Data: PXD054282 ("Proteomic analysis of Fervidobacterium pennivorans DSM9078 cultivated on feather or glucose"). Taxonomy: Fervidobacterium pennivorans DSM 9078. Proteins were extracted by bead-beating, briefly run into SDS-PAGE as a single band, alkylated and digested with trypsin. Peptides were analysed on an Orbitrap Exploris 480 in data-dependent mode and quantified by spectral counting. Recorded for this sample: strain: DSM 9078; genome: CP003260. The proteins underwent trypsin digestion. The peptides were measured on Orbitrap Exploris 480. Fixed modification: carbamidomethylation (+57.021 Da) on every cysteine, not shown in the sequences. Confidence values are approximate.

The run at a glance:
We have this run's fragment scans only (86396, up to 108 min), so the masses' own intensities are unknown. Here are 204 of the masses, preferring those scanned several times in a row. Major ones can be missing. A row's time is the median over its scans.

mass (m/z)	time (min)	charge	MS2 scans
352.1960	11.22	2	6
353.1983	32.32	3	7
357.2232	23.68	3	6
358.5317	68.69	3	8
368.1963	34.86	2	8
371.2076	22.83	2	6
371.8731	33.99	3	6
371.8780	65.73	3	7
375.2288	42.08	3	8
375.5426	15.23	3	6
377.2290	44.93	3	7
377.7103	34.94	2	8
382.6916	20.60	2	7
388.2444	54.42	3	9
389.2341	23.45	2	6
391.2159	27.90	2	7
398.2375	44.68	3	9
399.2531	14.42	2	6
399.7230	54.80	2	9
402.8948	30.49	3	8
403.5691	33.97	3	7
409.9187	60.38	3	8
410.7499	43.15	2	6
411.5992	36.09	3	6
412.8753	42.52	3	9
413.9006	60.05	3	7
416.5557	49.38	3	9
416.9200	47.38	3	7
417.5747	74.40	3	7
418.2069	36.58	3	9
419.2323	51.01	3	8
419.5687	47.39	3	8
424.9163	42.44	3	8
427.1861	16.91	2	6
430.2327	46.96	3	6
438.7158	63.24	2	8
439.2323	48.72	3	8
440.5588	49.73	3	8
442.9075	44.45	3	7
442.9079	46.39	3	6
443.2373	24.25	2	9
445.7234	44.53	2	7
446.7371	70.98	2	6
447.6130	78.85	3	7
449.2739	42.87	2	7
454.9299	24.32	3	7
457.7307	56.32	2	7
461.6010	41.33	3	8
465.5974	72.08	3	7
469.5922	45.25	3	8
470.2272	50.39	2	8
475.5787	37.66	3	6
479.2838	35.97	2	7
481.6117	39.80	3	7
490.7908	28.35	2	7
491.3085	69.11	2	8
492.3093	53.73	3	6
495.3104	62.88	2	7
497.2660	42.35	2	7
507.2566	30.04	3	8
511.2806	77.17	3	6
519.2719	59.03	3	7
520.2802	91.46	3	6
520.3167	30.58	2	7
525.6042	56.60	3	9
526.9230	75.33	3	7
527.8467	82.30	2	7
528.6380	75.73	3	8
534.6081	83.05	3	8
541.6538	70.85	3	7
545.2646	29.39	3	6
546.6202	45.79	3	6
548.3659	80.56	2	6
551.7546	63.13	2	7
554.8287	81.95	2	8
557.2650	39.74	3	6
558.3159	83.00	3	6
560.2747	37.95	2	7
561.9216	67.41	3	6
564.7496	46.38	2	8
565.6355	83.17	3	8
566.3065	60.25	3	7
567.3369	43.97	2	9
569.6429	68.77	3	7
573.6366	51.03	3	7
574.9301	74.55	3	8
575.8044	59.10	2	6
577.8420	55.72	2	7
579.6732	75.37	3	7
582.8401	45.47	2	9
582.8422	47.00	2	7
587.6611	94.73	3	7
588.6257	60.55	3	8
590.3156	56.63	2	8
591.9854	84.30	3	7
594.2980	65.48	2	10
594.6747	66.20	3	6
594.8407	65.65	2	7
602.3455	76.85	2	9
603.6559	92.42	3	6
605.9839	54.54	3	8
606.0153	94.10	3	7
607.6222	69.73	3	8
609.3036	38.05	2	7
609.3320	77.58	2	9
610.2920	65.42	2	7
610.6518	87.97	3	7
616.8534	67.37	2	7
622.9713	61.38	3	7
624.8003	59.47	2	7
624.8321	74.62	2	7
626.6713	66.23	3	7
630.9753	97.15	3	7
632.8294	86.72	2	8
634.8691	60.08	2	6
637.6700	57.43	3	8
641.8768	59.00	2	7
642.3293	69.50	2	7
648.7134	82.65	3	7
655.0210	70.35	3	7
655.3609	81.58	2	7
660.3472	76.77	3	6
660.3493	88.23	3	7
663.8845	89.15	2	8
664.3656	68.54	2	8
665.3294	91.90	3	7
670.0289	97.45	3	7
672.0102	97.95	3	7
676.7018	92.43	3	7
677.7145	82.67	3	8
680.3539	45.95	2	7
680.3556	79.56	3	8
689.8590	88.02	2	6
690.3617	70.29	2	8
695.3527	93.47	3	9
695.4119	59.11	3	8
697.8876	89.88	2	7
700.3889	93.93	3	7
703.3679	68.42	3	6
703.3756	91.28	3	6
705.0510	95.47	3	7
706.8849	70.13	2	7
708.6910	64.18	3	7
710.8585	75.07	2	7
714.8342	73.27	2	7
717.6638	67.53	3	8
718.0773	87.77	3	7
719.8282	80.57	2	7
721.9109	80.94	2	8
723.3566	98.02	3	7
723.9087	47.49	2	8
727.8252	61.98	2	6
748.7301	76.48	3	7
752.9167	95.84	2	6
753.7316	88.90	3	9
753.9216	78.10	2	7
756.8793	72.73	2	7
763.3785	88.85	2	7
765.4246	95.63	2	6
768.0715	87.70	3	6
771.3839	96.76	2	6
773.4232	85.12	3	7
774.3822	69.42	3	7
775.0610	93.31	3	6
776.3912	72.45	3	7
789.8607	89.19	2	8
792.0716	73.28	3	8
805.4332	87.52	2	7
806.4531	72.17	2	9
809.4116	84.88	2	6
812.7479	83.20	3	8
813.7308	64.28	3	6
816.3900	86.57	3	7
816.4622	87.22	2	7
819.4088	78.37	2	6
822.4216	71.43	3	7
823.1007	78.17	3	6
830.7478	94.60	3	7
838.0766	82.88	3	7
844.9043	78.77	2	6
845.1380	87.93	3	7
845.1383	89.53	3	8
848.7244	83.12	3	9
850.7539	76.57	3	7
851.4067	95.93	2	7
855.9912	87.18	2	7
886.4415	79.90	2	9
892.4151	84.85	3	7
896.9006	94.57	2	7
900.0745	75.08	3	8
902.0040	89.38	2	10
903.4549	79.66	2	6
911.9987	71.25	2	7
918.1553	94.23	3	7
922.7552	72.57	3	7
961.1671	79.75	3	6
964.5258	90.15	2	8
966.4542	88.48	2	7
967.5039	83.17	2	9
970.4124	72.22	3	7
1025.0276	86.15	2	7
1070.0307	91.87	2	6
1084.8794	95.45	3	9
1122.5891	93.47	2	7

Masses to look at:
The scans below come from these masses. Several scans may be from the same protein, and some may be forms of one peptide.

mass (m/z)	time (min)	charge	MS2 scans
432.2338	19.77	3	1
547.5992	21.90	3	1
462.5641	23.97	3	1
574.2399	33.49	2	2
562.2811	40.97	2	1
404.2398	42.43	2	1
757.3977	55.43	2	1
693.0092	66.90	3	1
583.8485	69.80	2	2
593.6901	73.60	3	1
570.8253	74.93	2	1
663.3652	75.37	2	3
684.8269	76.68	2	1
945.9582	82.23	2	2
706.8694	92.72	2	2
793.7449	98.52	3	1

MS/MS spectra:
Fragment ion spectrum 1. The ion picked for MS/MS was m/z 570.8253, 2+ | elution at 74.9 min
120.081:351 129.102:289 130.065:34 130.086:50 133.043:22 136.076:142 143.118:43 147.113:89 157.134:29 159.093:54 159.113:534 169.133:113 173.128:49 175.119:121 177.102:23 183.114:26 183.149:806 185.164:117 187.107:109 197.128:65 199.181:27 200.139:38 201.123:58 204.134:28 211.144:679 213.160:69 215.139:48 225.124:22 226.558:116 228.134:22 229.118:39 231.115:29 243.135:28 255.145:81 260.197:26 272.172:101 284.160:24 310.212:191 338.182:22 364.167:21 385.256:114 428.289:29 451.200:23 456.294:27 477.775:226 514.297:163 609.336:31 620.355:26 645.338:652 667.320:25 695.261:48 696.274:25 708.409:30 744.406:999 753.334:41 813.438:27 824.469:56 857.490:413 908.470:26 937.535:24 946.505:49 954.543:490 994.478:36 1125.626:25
Fragment matches: 175.119 (y1 +R); 272.172 (y2 +P); 385.256 (y3 +L); 514.297 (y4 +E); 645.338 (y5 +M); 744.406 (y6 +V); 857.490 (y7 +L); 954.543 (y8 +P); 477.775 (y8++); 187.107 (b2 +SV); 284.160 (b3 +P); 255.145 (y2-NH3); 609.336 (b6-H2O); 159.113 (a2); 169.133 (internal-VP-CO); 183.149 (internal-PL-CO); 185.164 (internal-LV-CO); 197.128 (internal-VP); 211.144 (internal-PL); 213.160 (internal-LV); 215.139 (internal-EL-CO); 225.124 (internal-EL-H2O); 231.115 (internal-VM); 243.135 (internal-EL); 310.212 (internal-VPL)
Peptide: SVPLVMELPR
Chance of being right: 99%

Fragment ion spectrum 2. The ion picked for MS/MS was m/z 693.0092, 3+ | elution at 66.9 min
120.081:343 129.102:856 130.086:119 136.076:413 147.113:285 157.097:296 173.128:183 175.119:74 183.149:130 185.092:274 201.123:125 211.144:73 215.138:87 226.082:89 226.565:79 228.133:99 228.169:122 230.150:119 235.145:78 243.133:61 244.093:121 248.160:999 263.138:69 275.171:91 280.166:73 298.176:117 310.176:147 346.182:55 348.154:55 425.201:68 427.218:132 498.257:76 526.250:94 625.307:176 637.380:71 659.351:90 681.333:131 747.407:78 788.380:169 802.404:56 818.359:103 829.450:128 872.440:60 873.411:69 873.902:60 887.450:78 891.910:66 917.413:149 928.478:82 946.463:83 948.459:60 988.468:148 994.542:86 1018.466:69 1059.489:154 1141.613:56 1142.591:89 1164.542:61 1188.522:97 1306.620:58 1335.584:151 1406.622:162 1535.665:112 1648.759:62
Fragment matches: none
Peptide: none found

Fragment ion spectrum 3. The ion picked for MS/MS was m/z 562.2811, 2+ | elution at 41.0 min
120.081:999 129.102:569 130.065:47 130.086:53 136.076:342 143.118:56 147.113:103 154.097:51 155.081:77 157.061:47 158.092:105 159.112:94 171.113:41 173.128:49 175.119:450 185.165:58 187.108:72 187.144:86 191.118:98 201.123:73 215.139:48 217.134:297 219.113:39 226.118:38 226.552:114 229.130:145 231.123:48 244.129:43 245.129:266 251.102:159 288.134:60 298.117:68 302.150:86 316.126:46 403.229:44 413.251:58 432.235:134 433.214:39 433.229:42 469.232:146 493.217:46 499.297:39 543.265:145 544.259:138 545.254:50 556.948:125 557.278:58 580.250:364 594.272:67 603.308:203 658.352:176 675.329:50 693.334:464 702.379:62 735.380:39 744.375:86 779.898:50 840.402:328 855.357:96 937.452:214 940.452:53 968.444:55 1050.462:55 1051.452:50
Fragment matches: 175.119 (y1 +R); 493.217 (y4 +CSA); 580.250 (y5 +S); 693.334 (y6 +I); 840.402 (y7 +F); 937.452 (y8 +P); 469.232 (y8++); 187.108 (b2 +VS); 158.092 (y1-NH3); 229.130 (y2-NH3); 675.329 (y6-H2O); 159.112 (a2); 173.128 (internal-IS-CO); 201.123 (internal-IS); 217.134 (internal-PF-CO); 245.129 (internal-PF); 120.081 (F immonium)
Peptide: VSPFISCSAR
Chance of being right: 99%

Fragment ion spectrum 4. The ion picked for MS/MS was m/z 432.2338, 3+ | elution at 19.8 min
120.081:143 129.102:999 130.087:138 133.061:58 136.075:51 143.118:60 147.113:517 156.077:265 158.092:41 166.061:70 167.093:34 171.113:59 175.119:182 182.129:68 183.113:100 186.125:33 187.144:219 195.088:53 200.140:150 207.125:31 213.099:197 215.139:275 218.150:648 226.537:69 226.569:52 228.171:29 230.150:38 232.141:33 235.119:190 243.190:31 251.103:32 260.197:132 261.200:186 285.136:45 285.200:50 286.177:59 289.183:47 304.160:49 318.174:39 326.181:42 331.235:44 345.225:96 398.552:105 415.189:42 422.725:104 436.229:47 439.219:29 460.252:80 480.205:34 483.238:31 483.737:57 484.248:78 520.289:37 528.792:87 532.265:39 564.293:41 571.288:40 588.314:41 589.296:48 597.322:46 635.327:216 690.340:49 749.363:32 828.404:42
Fragment matches: 175.119 (y1 +R); 232.141 (y2 +G); 345.225 (y3 +I); 460.252 (y4 +D); 589.296 (y5 +E); 690.340 (y6 +T); 528.792 (y9++ +RPL); 597.322 (y10++ +H); 398.552 (y10+++); 158.092 (y1-NH3); 571.288 (y5-H2O)
Peptide: THRPLTEDIGR
Chance of being right: 90%

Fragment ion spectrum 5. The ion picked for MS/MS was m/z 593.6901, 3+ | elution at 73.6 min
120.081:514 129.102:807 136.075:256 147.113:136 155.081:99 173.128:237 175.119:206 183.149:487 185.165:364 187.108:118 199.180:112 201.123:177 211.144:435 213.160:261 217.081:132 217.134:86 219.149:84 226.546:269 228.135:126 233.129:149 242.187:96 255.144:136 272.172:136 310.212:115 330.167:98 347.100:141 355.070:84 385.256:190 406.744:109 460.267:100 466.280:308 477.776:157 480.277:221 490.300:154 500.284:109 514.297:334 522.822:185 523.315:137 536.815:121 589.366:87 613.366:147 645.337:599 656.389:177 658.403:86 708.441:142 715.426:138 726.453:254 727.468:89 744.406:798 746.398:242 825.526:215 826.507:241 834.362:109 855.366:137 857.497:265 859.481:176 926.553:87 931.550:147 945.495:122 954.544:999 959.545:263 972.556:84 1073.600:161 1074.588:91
Against scan 1, this peptide measures about 638.41 Da heavier. Shared peaks include scan 1's y2, y3, y4, y5, y6, y7, y8 and y8++. Shifted by that mass: that scan's b2 to 825.526 (b8 here).
Fragment matches: 175.119 (y1 +R); 272.172 (y2 +P); 385.256 (y3 +L); 514.297 (y4 +E); 645.337 (y5 +M); 744.406 (y6 +V); 857.497 (y7 +L); 954.544 (y8 +P); 477.776 (y8++); 213.160 (b2 +VI); 726.453 (b7); 825.526 (b8 +V); 255.144 (y2-NH3); 708.441 (b7-H2O); 185.165 (a2); 310.212 (internal-VPL)
Peptide: VILKGQSVPLVMELPR
Chance of being right: 99%

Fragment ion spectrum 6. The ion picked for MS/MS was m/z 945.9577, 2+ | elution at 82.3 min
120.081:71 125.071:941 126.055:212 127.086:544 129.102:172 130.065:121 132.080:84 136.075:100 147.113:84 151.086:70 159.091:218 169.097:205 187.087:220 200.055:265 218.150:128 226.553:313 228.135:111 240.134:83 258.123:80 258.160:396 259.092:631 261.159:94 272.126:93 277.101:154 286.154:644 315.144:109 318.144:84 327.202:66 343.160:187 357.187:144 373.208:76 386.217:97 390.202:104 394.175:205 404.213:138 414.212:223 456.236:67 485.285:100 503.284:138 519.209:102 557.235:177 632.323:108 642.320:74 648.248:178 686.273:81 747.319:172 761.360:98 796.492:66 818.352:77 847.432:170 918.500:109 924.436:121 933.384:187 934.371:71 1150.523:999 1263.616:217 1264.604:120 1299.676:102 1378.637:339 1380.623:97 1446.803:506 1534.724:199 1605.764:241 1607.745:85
Fragment matches: 147.113 (y1 +K); 218.150 (y2 +A); 404.213 (y4 +AD); 503.284 (y5 +V); 632.323 (y6 +E); 761.360 (y7 +E); 924.436 (y8 +Y); 1150.523 (y10 +PE); 1263.616 (y11 +L); 1378.637 (y12 +D); 1534.724 (y14 +GV); 1605.764 (y15 +A); 286.154 (b2 +VW); 357.187 (b3 +A); 414.212 (b4 +G); 129.102 (y1-H2O); 258.160 (a2); 386.217 (a4); 228.135 (internal-AGV); 272.126 (internal-GVD); 315.144 (internal-WAG); 343.160 (internal-AGVD); 519.209 (internal-PEYE); 648.248 (internal-PEYEE); 747.319 (internal-PEYEEV); 136.075 (Y immonium); 159.091 (W immonium)
Peptide: VWAGVDLPEYEEVADAK
Chance of being right: 99%

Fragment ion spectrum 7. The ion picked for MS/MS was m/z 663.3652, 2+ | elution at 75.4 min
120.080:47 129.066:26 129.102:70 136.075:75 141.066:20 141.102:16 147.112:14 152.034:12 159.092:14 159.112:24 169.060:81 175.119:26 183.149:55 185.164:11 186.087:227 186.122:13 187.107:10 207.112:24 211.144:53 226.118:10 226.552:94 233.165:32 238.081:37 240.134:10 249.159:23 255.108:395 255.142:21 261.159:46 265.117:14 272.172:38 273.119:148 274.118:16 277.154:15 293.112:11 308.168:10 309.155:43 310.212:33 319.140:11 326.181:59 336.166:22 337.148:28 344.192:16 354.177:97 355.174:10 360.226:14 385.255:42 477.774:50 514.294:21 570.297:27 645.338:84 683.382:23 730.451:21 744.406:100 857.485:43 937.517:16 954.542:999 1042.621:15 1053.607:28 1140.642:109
Against scan 1, this peptide measures about 185.08 Da heavier. Recurring here: scan 1's y2, y3, y4, y5, y6, y7, y8 and y8++.
Fragment matches: 175.119 (y1 +R); 272.172 (y2 +P); 385.255 (y3 +L); 514.294 (y4 +E); 645.338 (y5 +M); 744.406 (y6 +V); 857.485 (y7 +L); 954.542 (y8 +P); 477.774 (y8++); 1053.607 (y9 +V); 1140.642 (y10 +S); 186.087 (b2 +GQ); 273.119 (b3 +S); 255.142 (y2-NH3); 937.517 (y8-NH3); 169.060 (b2-NH3); 255.108 (b3-H2O); 354.177 (b4-H2O); 159.112 (internal-SV-CO); 183.149 (internal-PL-CO); 187.107 (internal-SV); 211.144 (internal-PL); 310.212 (internal-VPL); 570.297 (internal-PLVME); 683.382 (internal-PLVMEL)
Peptide: GQSVPLVMELPR
Chance of being right: 99%

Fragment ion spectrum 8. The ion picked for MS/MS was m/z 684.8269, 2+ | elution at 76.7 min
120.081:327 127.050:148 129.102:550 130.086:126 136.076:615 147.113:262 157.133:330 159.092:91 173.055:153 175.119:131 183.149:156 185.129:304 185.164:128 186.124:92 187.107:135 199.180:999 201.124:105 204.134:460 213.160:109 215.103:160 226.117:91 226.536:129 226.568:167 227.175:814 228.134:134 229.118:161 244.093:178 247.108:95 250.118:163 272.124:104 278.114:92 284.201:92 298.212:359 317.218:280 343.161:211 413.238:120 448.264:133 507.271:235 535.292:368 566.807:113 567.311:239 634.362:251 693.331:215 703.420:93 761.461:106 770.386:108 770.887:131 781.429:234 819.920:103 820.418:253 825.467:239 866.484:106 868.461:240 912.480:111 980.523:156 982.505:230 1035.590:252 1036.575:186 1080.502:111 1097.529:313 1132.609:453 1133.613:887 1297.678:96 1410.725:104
Fragment matches: 147.113 (y1 +K); 204.134 (y2 +G); 317.218 (y3 +L); 448.264 (y4 +M); 535.292 (y5 +S); 634.362 (y6 +V); 781.429 (y7 +F); 868.461 (y8 +S); 982.505 (y9 +N); 1097.529 (y10 +D); 173.055 (b2 +GD); 272.124 (b3 +V); 129.102 (y1-H2O); 130.086 (y1-NH3); 186.124 (y2-H2O); 187.107 (y2-NH3); 1080.502 (y10-NH3); 120.081 (F immonium)
Peptide: GDVDNSFVSMLGK
Chance of being right: 99%
Another precursor seems to contribute: LLAIVENYPTLKADANFR, charge 3, m/z 683.38; its peaks: 175.119 (y1); 227.175 (b2); 298.212 (b3); 507.271 (y4); 693.331 (y6); 1132.609 (y10)

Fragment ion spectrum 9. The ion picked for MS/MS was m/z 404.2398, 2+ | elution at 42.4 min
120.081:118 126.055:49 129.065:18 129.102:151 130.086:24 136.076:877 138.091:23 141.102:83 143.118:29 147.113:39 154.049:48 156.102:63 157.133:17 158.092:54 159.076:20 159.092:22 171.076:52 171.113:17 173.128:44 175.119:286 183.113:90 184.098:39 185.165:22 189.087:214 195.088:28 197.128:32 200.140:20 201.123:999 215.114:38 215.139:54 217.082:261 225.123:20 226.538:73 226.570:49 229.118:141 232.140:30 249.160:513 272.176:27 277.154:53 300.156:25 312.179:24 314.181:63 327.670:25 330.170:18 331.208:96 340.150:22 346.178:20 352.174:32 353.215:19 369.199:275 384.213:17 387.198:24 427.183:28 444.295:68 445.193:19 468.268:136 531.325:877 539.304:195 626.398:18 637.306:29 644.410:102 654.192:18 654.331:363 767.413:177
Fragment matches: 175.119 (y1 +R); 232.140 (y2 +G); 331.208 (y3 +V); 444.295 (y4 +I); 531.325 (y5 +S); 644.410 (y6 +I); 277.154 (b2 +YI); 158.092 (y1-NH3); 215.114 (y2-NH3); 314.181 (y3-NH3); 626.398 (y6-H2O); 346.178 (b3-H2O); 249.160 (a2); 173.128 (internal-IS-CO); 183.113 (internal-IS-H2O); 201.123 (internal-IS); 136.076 (Y immonium)
Peptide: YISIVGR
Chance of being right: 99%
Another precursor seems to contribute: DLSEIDAVGHR, charge 3, m/z 404.54; its peaks: 229.118 (b2); 312.179 (y2); 369.199 (y3); 445.193 (b4); 468.268 (y4); 539.304 (y5); 654.331 (y6); 767.413 (y7)

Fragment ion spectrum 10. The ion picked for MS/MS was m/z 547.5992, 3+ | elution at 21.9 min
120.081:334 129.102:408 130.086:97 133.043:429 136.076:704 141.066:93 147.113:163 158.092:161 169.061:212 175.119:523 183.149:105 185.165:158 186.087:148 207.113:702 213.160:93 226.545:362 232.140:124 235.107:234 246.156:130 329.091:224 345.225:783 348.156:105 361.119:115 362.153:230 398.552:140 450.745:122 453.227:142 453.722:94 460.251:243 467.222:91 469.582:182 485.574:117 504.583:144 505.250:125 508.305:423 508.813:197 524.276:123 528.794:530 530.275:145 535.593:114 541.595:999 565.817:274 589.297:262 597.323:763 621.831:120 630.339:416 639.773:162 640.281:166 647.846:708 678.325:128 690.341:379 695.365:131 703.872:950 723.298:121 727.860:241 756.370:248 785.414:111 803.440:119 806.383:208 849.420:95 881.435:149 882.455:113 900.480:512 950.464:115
Relative to scan 4, the neutral mass is about 346.10 Da heavier. Recurring here: that scan's y1, y2, y3, y4, y5, y6, y9++ and y10++.
Fragment matches: 175.119 (y1 +R); 232.140 (y2 +G); 345.225 (y3 +I); 460.251 (y4 +D); 589.297 (y5 +E); 690.341 (y6 +T); 900.480 (y8 +PL); 450.745 (y8++); 528.794 (y9++ +R); 597.323 (y10++ +H); 647.846 (y11++ +T); 727.860 (y12++ +C); 485.574 (y12+++); 756.370 (y13++ +G); 504.583 (y13+++); 158.092 (y1-NH3); 785.414 (y7-H2O); 169.061 (b2-H2O); 329.091 (b3-H2O); 723.298 (b6-H2O); 362.153 (b6-H2O++); 467.222 (b8-H2O++); 541.595 (prec-H2O+++); 133.043 (C(cam) immonium)
Peptide: EGCTHRPLTEDIGR
Chance of being right: 99%

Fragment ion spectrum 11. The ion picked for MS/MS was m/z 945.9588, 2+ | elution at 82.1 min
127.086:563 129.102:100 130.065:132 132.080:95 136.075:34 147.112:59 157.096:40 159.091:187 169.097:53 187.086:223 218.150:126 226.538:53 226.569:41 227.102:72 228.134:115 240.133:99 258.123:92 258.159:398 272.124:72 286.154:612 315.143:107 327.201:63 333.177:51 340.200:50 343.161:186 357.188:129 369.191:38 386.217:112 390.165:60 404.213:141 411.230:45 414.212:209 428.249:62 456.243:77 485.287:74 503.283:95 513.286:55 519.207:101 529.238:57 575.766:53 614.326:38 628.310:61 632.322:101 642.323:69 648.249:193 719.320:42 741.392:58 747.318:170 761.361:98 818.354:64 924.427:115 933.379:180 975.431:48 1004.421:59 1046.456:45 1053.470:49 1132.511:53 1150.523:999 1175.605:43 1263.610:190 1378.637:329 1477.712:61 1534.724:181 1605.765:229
The same precursor as scan 6 and at about the same time. Shared peaks include scan 6's y6, y7, y8, y10, y11, y12, y14 and y15.
Fragment matches: 147.112 (y1 +K); 218.150 (y2 +A); 333.177 (y3 +D); 404.213 (y4 +A); 503.283 (y5 +V); 632.322 (y6 +E); 761.361 (y7 +E); 924.427 (y8 +Y); 1053.470 (y9 +E); 1150.523 (y10 +P); 575.766 (y10++); 1263.610 (y11 +L); 1378.637 (y12 +D); 1477.712 (y13 +V); 1534.724 (y14 +G); 1605.765 (y15 +A); 286.154 (b2 +VW); 357.188 (b3 +A); 414.212 (b4 +G); 513.286 (b5 +V); 628.310 (b6 +D); 741.392 (b7 +L); 129.102 (y1-H2O); 1132.511 (y10-H2O); 258.159 (a2); 386.217 (a4); 485.287 (a5); 157.096 (internal-GV); 227.102 (internal-PE); 228.134 (internal-AGV); 258.123 (internal-WA); 272.124 (internal-GVD); 315.143 (internal-WAG); 343.161 (internal-AGVD); 390.165 (internal-PEY); 519.207 (internal-PEYE); 648.249 (internal-PEYEE); 747.318 (internal-PEYEEV); 136.075 (Y immonium); 159.091 (W immonium)
Peptide: VWAGVDLPEYEEVADAK
Chance of being right: 99%

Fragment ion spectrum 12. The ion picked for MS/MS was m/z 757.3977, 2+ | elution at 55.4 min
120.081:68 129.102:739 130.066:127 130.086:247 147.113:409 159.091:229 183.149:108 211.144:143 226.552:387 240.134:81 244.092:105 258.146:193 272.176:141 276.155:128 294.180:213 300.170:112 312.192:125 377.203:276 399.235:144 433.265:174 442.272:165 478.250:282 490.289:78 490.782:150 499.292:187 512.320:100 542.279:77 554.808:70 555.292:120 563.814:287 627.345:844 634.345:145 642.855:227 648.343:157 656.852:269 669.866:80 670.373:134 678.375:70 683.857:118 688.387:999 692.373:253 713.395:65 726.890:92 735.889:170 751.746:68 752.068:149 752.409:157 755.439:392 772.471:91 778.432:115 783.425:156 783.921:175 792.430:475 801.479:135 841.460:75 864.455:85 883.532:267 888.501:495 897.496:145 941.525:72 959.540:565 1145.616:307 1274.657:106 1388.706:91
Fragment matches: 147.113 (y1 +K); 294.180 (y2 +F); 864.455 (y8); 300.170 (b2 +WL); 399.235 (b3 +V); 129.102 (y1-H2O); 130.086 (y1-NH3); 272.176 (a2); 120.081 (F immonium); 159.091 (W immonium)
Peptide: WLVNHTGANLNFK
Chance of being right: 90%

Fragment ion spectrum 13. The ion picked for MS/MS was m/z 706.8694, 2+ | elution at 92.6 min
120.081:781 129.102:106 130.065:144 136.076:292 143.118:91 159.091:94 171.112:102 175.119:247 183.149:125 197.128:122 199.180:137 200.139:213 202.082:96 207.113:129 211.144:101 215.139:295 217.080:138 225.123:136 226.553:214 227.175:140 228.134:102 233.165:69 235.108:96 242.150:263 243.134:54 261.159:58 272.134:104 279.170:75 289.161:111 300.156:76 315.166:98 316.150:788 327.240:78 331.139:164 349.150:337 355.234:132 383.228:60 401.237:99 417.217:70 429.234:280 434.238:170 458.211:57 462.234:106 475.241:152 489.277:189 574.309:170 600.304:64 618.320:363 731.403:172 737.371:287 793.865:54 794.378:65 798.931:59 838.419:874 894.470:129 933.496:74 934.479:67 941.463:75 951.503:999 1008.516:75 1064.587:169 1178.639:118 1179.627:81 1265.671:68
Fragment matches: 175.119 (y1 +R); 289.161 (y2 +N); 475.241 (y3 +W); 574.309 (y4 +V); 737.371 (y5 +Y); 838.419 (y6 +T); 951.503 (y7 +L); 1064.587 (y8 +I); 1178.639 (y9 +N); 1265.671 (y10 +S); 235.108 (b2 +FS); 349.150 (b3 +N); 462.234 (b4 +I); 272.134 (y2-NH3); 458.211 (y3-NH3); 933.496 (y7-H2O); 934.479 (y7-NH3); 331.139 (b3-H2O); 207.113 (a2); 434.238 (a4); 197.128 (internal-LT-H2O); 199.180 (internal-IL-CO); 200.139 (internal-NI-CO); 202.082 (internal-SN); 215.139 (internal-LT); 227.175 (internal-IL); 228.134 (internal-NI); 315.166 (internal-SNI); 120.081 (F immonium); 136.076 (Y immonium); 159.091 (W immonium)
Peptide: FSNILTYVWNR
Chance of being right: 99%

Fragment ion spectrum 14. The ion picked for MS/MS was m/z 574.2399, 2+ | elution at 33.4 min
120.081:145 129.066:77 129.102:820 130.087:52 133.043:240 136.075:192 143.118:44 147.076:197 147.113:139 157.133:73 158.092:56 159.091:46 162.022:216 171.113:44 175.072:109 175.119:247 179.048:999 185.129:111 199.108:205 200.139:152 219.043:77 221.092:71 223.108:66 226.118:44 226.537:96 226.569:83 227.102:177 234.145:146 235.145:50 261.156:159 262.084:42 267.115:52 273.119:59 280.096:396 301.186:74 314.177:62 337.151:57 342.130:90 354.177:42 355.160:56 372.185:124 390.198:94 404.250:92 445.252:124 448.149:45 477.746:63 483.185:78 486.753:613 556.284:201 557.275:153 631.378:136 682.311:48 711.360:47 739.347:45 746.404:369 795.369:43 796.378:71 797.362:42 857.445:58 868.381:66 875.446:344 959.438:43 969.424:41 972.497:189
Fragment matches: none
Peptide: no confident match
A peptide near this m/z would explain some peaks: SSPEDGGLGLSK, charge 2, m/z 573.79; its peaks: 147.113 (y1); 175.072 (b2); 234.145 (y2); 404.250 (y4); 631.378 (y7); 746.404 (y8); 875.446 (y9); 972.497 (y10)

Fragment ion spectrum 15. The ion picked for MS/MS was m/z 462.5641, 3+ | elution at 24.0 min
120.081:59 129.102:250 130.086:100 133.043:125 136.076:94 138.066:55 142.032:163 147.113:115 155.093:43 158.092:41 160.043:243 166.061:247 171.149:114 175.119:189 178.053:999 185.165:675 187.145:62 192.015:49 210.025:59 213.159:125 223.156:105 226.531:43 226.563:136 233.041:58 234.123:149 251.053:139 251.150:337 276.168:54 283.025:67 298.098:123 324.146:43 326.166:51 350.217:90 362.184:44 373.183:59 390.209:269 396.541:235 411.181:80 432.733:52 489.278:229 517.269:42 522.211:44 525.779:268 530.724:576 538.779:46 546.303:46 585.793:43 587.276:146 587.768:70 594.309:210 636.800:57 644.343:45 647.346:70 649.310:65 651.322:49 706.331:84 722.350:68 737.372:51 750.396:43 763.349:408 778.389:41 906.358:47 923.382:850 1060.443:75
Fragment matches: 175.119 (y1 +R); 276.168 (y2 +T); 390.209 (y3 +N); 489.278 (y4 +V); 649.310 (y5 +C); 706.331 (y6 +G); 763.349 (y7 +G); 923.382 (y8 +C); 1060.443 (y9 +H); 530.724 (y9++); 636.800 (y11++ +VI); 213.159 (b2 +LV); 737.372 (b7); 158.092 (y1-NH3); 373.183 (y3-NH3); 906.358 (y8-NH3); 522.211 (y9-NH3++); 185.165 (a2); 223.156 (internal-IH-CO); 251.150 (internal-IH); 298.098 (internal-HC); 350.217 (internal-VIH); 411.181 (internal-IHC); 133.043 (C(cam) immonium)
Peptide: LVIHCGGCVNTR
Chance of being right: 99%

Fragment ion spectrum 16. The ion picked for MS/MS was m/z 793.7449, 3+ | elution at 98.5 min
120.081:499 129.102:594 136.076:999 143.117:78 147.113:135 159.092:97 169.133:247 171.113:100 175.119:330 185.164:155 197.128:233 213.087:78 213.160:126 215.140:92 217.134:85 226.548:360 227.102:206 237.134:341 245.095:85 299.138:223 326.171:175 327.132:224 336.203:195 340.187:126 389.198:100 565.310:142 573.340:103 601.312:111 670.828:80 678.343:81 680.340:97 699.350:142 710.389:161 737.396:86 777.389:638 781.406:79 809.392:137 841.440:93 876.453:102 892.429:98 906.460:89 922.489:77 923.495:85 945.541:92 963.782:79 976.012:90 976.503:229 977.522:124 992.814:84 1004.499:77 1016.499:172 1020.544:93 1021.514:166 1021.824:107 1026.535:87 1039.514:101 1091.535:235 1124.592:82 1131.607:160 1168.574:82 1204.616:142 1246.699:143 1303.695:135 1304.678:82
Fragment matches: 175.119 (y1 +R); 573.340 (y5); 710.389 (y6 +H); 841.440 (y7 +M); 1004.499 (y8 +Y); 1091.535 (y9 +S); 1204.616 (y10 +I); 1303.695 (y11 +V); 737.396 (y13++ +GI); 699.350 (y18+++); 171.113 (b2 +LG); 1039.514 (y18-H2O++); 143.117 (a2); 136.076 (Y immonium)
Peptide: LGIPM(ox)TNYGIVISYMHGVLER
Chance of being right: 99%

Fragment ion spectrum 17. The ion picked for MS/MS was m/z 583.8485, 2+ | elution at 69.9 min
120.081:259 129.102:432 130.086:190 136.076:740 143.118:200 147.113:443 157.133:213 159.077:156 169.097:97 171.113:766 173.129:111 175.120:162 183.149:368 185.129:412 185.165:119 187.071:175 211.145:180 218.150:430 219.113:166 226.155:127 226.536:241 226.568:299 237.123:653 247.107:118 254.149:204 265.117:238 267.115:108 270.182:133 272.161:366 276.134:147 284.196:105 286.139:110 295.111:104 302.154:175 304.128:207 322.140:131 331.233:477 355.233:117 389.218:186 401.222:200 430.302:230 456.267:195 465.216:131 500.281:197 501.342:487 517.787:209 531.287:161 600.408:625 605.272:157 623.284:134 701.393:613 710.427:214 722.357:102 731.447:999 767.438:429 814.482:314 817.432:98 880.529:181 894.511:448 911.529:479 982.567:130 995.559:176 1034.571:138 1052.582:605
Fragment matches: 175.120 (y1 +R); 531.287 (y4 +EIN); 701.393 (y6 +GI); 814.482 (y7 +L); 911.529 (y8 +P); 456.267 (y8++); 982.567 (y9 +A); 185.129 (b2 +AL); 894.511 (y8-NH3); 157.133 (a2)
Peptide: ALAPLGIEINR
Chance of being right: 99%
Another precursor seems to contribute: IGTYMVAVLAK, charge 2, m/z 583.34; its peaks: 147.113 (y1); 171.113 (b2); 218.150 (y2); 272.161 (b3); 331.233 (y3); 430.302 (y4); 501.342 (y5); 600.408 (y6); 731.447 (y7); 995.559 (y9); 1052.582 (y10)

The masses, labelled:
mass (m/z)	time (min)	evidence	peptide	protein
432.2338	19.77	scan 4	THRPLTEDIGR	Iron-only hydrogenase maturation protein HydF (H9UA80)
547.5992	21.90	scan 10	EGCTHRPLTEDIGR	Iron-only hydrogenase maturation protein HydF (H9UA80)
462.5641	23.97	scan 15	LVIHCGGCVNTR	Iron-only hydrogenase maturation protein HydF (H9UA80)
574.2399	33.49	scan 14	unassigned	-
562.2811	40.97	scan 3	VSPFISCSAR	Ferrous iron transport protein B (H9UBL6)
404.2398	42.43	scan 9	YISIVGR	Iron-only hydrogenase maturation protein HydF (H9UA80)
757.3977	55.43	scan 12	WLVNHTGANLNFK	Iron-only hydrogenase maturation protein HydF (H9UA80)
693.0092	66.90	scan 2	unassigned	-
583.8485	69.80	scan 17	ALAPLGIEINR	Iron-only hydrogenase maturation protein HydF (H9UA80)
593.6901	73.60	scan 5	VILKGQSVPLVMELPR	Ferrous iron transport protein B (H9UBL6)
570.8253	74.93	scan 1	SVPLVMELPR	Ferrous iron transport protein B (H9UBL6)
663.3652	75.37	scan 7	GQSVPLVMELPR	Ferrous iron transport protein B (H9UBL6)
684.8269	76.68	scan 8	GDVDNSFVSMLGK	Ferrous iron transport protein B (H9UBL6)
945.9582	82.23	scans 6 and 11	VWAGVDLPEYEEVADAK	Iron-only hydrogenase maturation protein HydF (H9UA80)
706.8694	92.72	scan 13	FSNILTYVWNR	Ferrous iron transport protein B (H9UBL6)
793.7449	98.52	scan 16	LGIPM(ox)TNYGIVISYMHGVLER	Iron-only hydrogenase maturation protein HydF (H9UA80)

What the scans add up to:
- Scans 1, 3, 5, 7, 8 and 13: 6 peptides of Ferrous iron transport protein B (Ferpe_0793, H9UBL6). These scans cover residues 405-414, 455-470, 476-486 and 515-527 of its 633 residues.
- Scans 4, 6, 9, 10, 11, 12, 15, 16 and 17: 8 peptides of Iron-only hydrogenase maturation protein HydF (Ferpe_0282, H9UA80). These scans cover residues 10-16, 299-312, 318-359 and 372-403 of its 405 residues.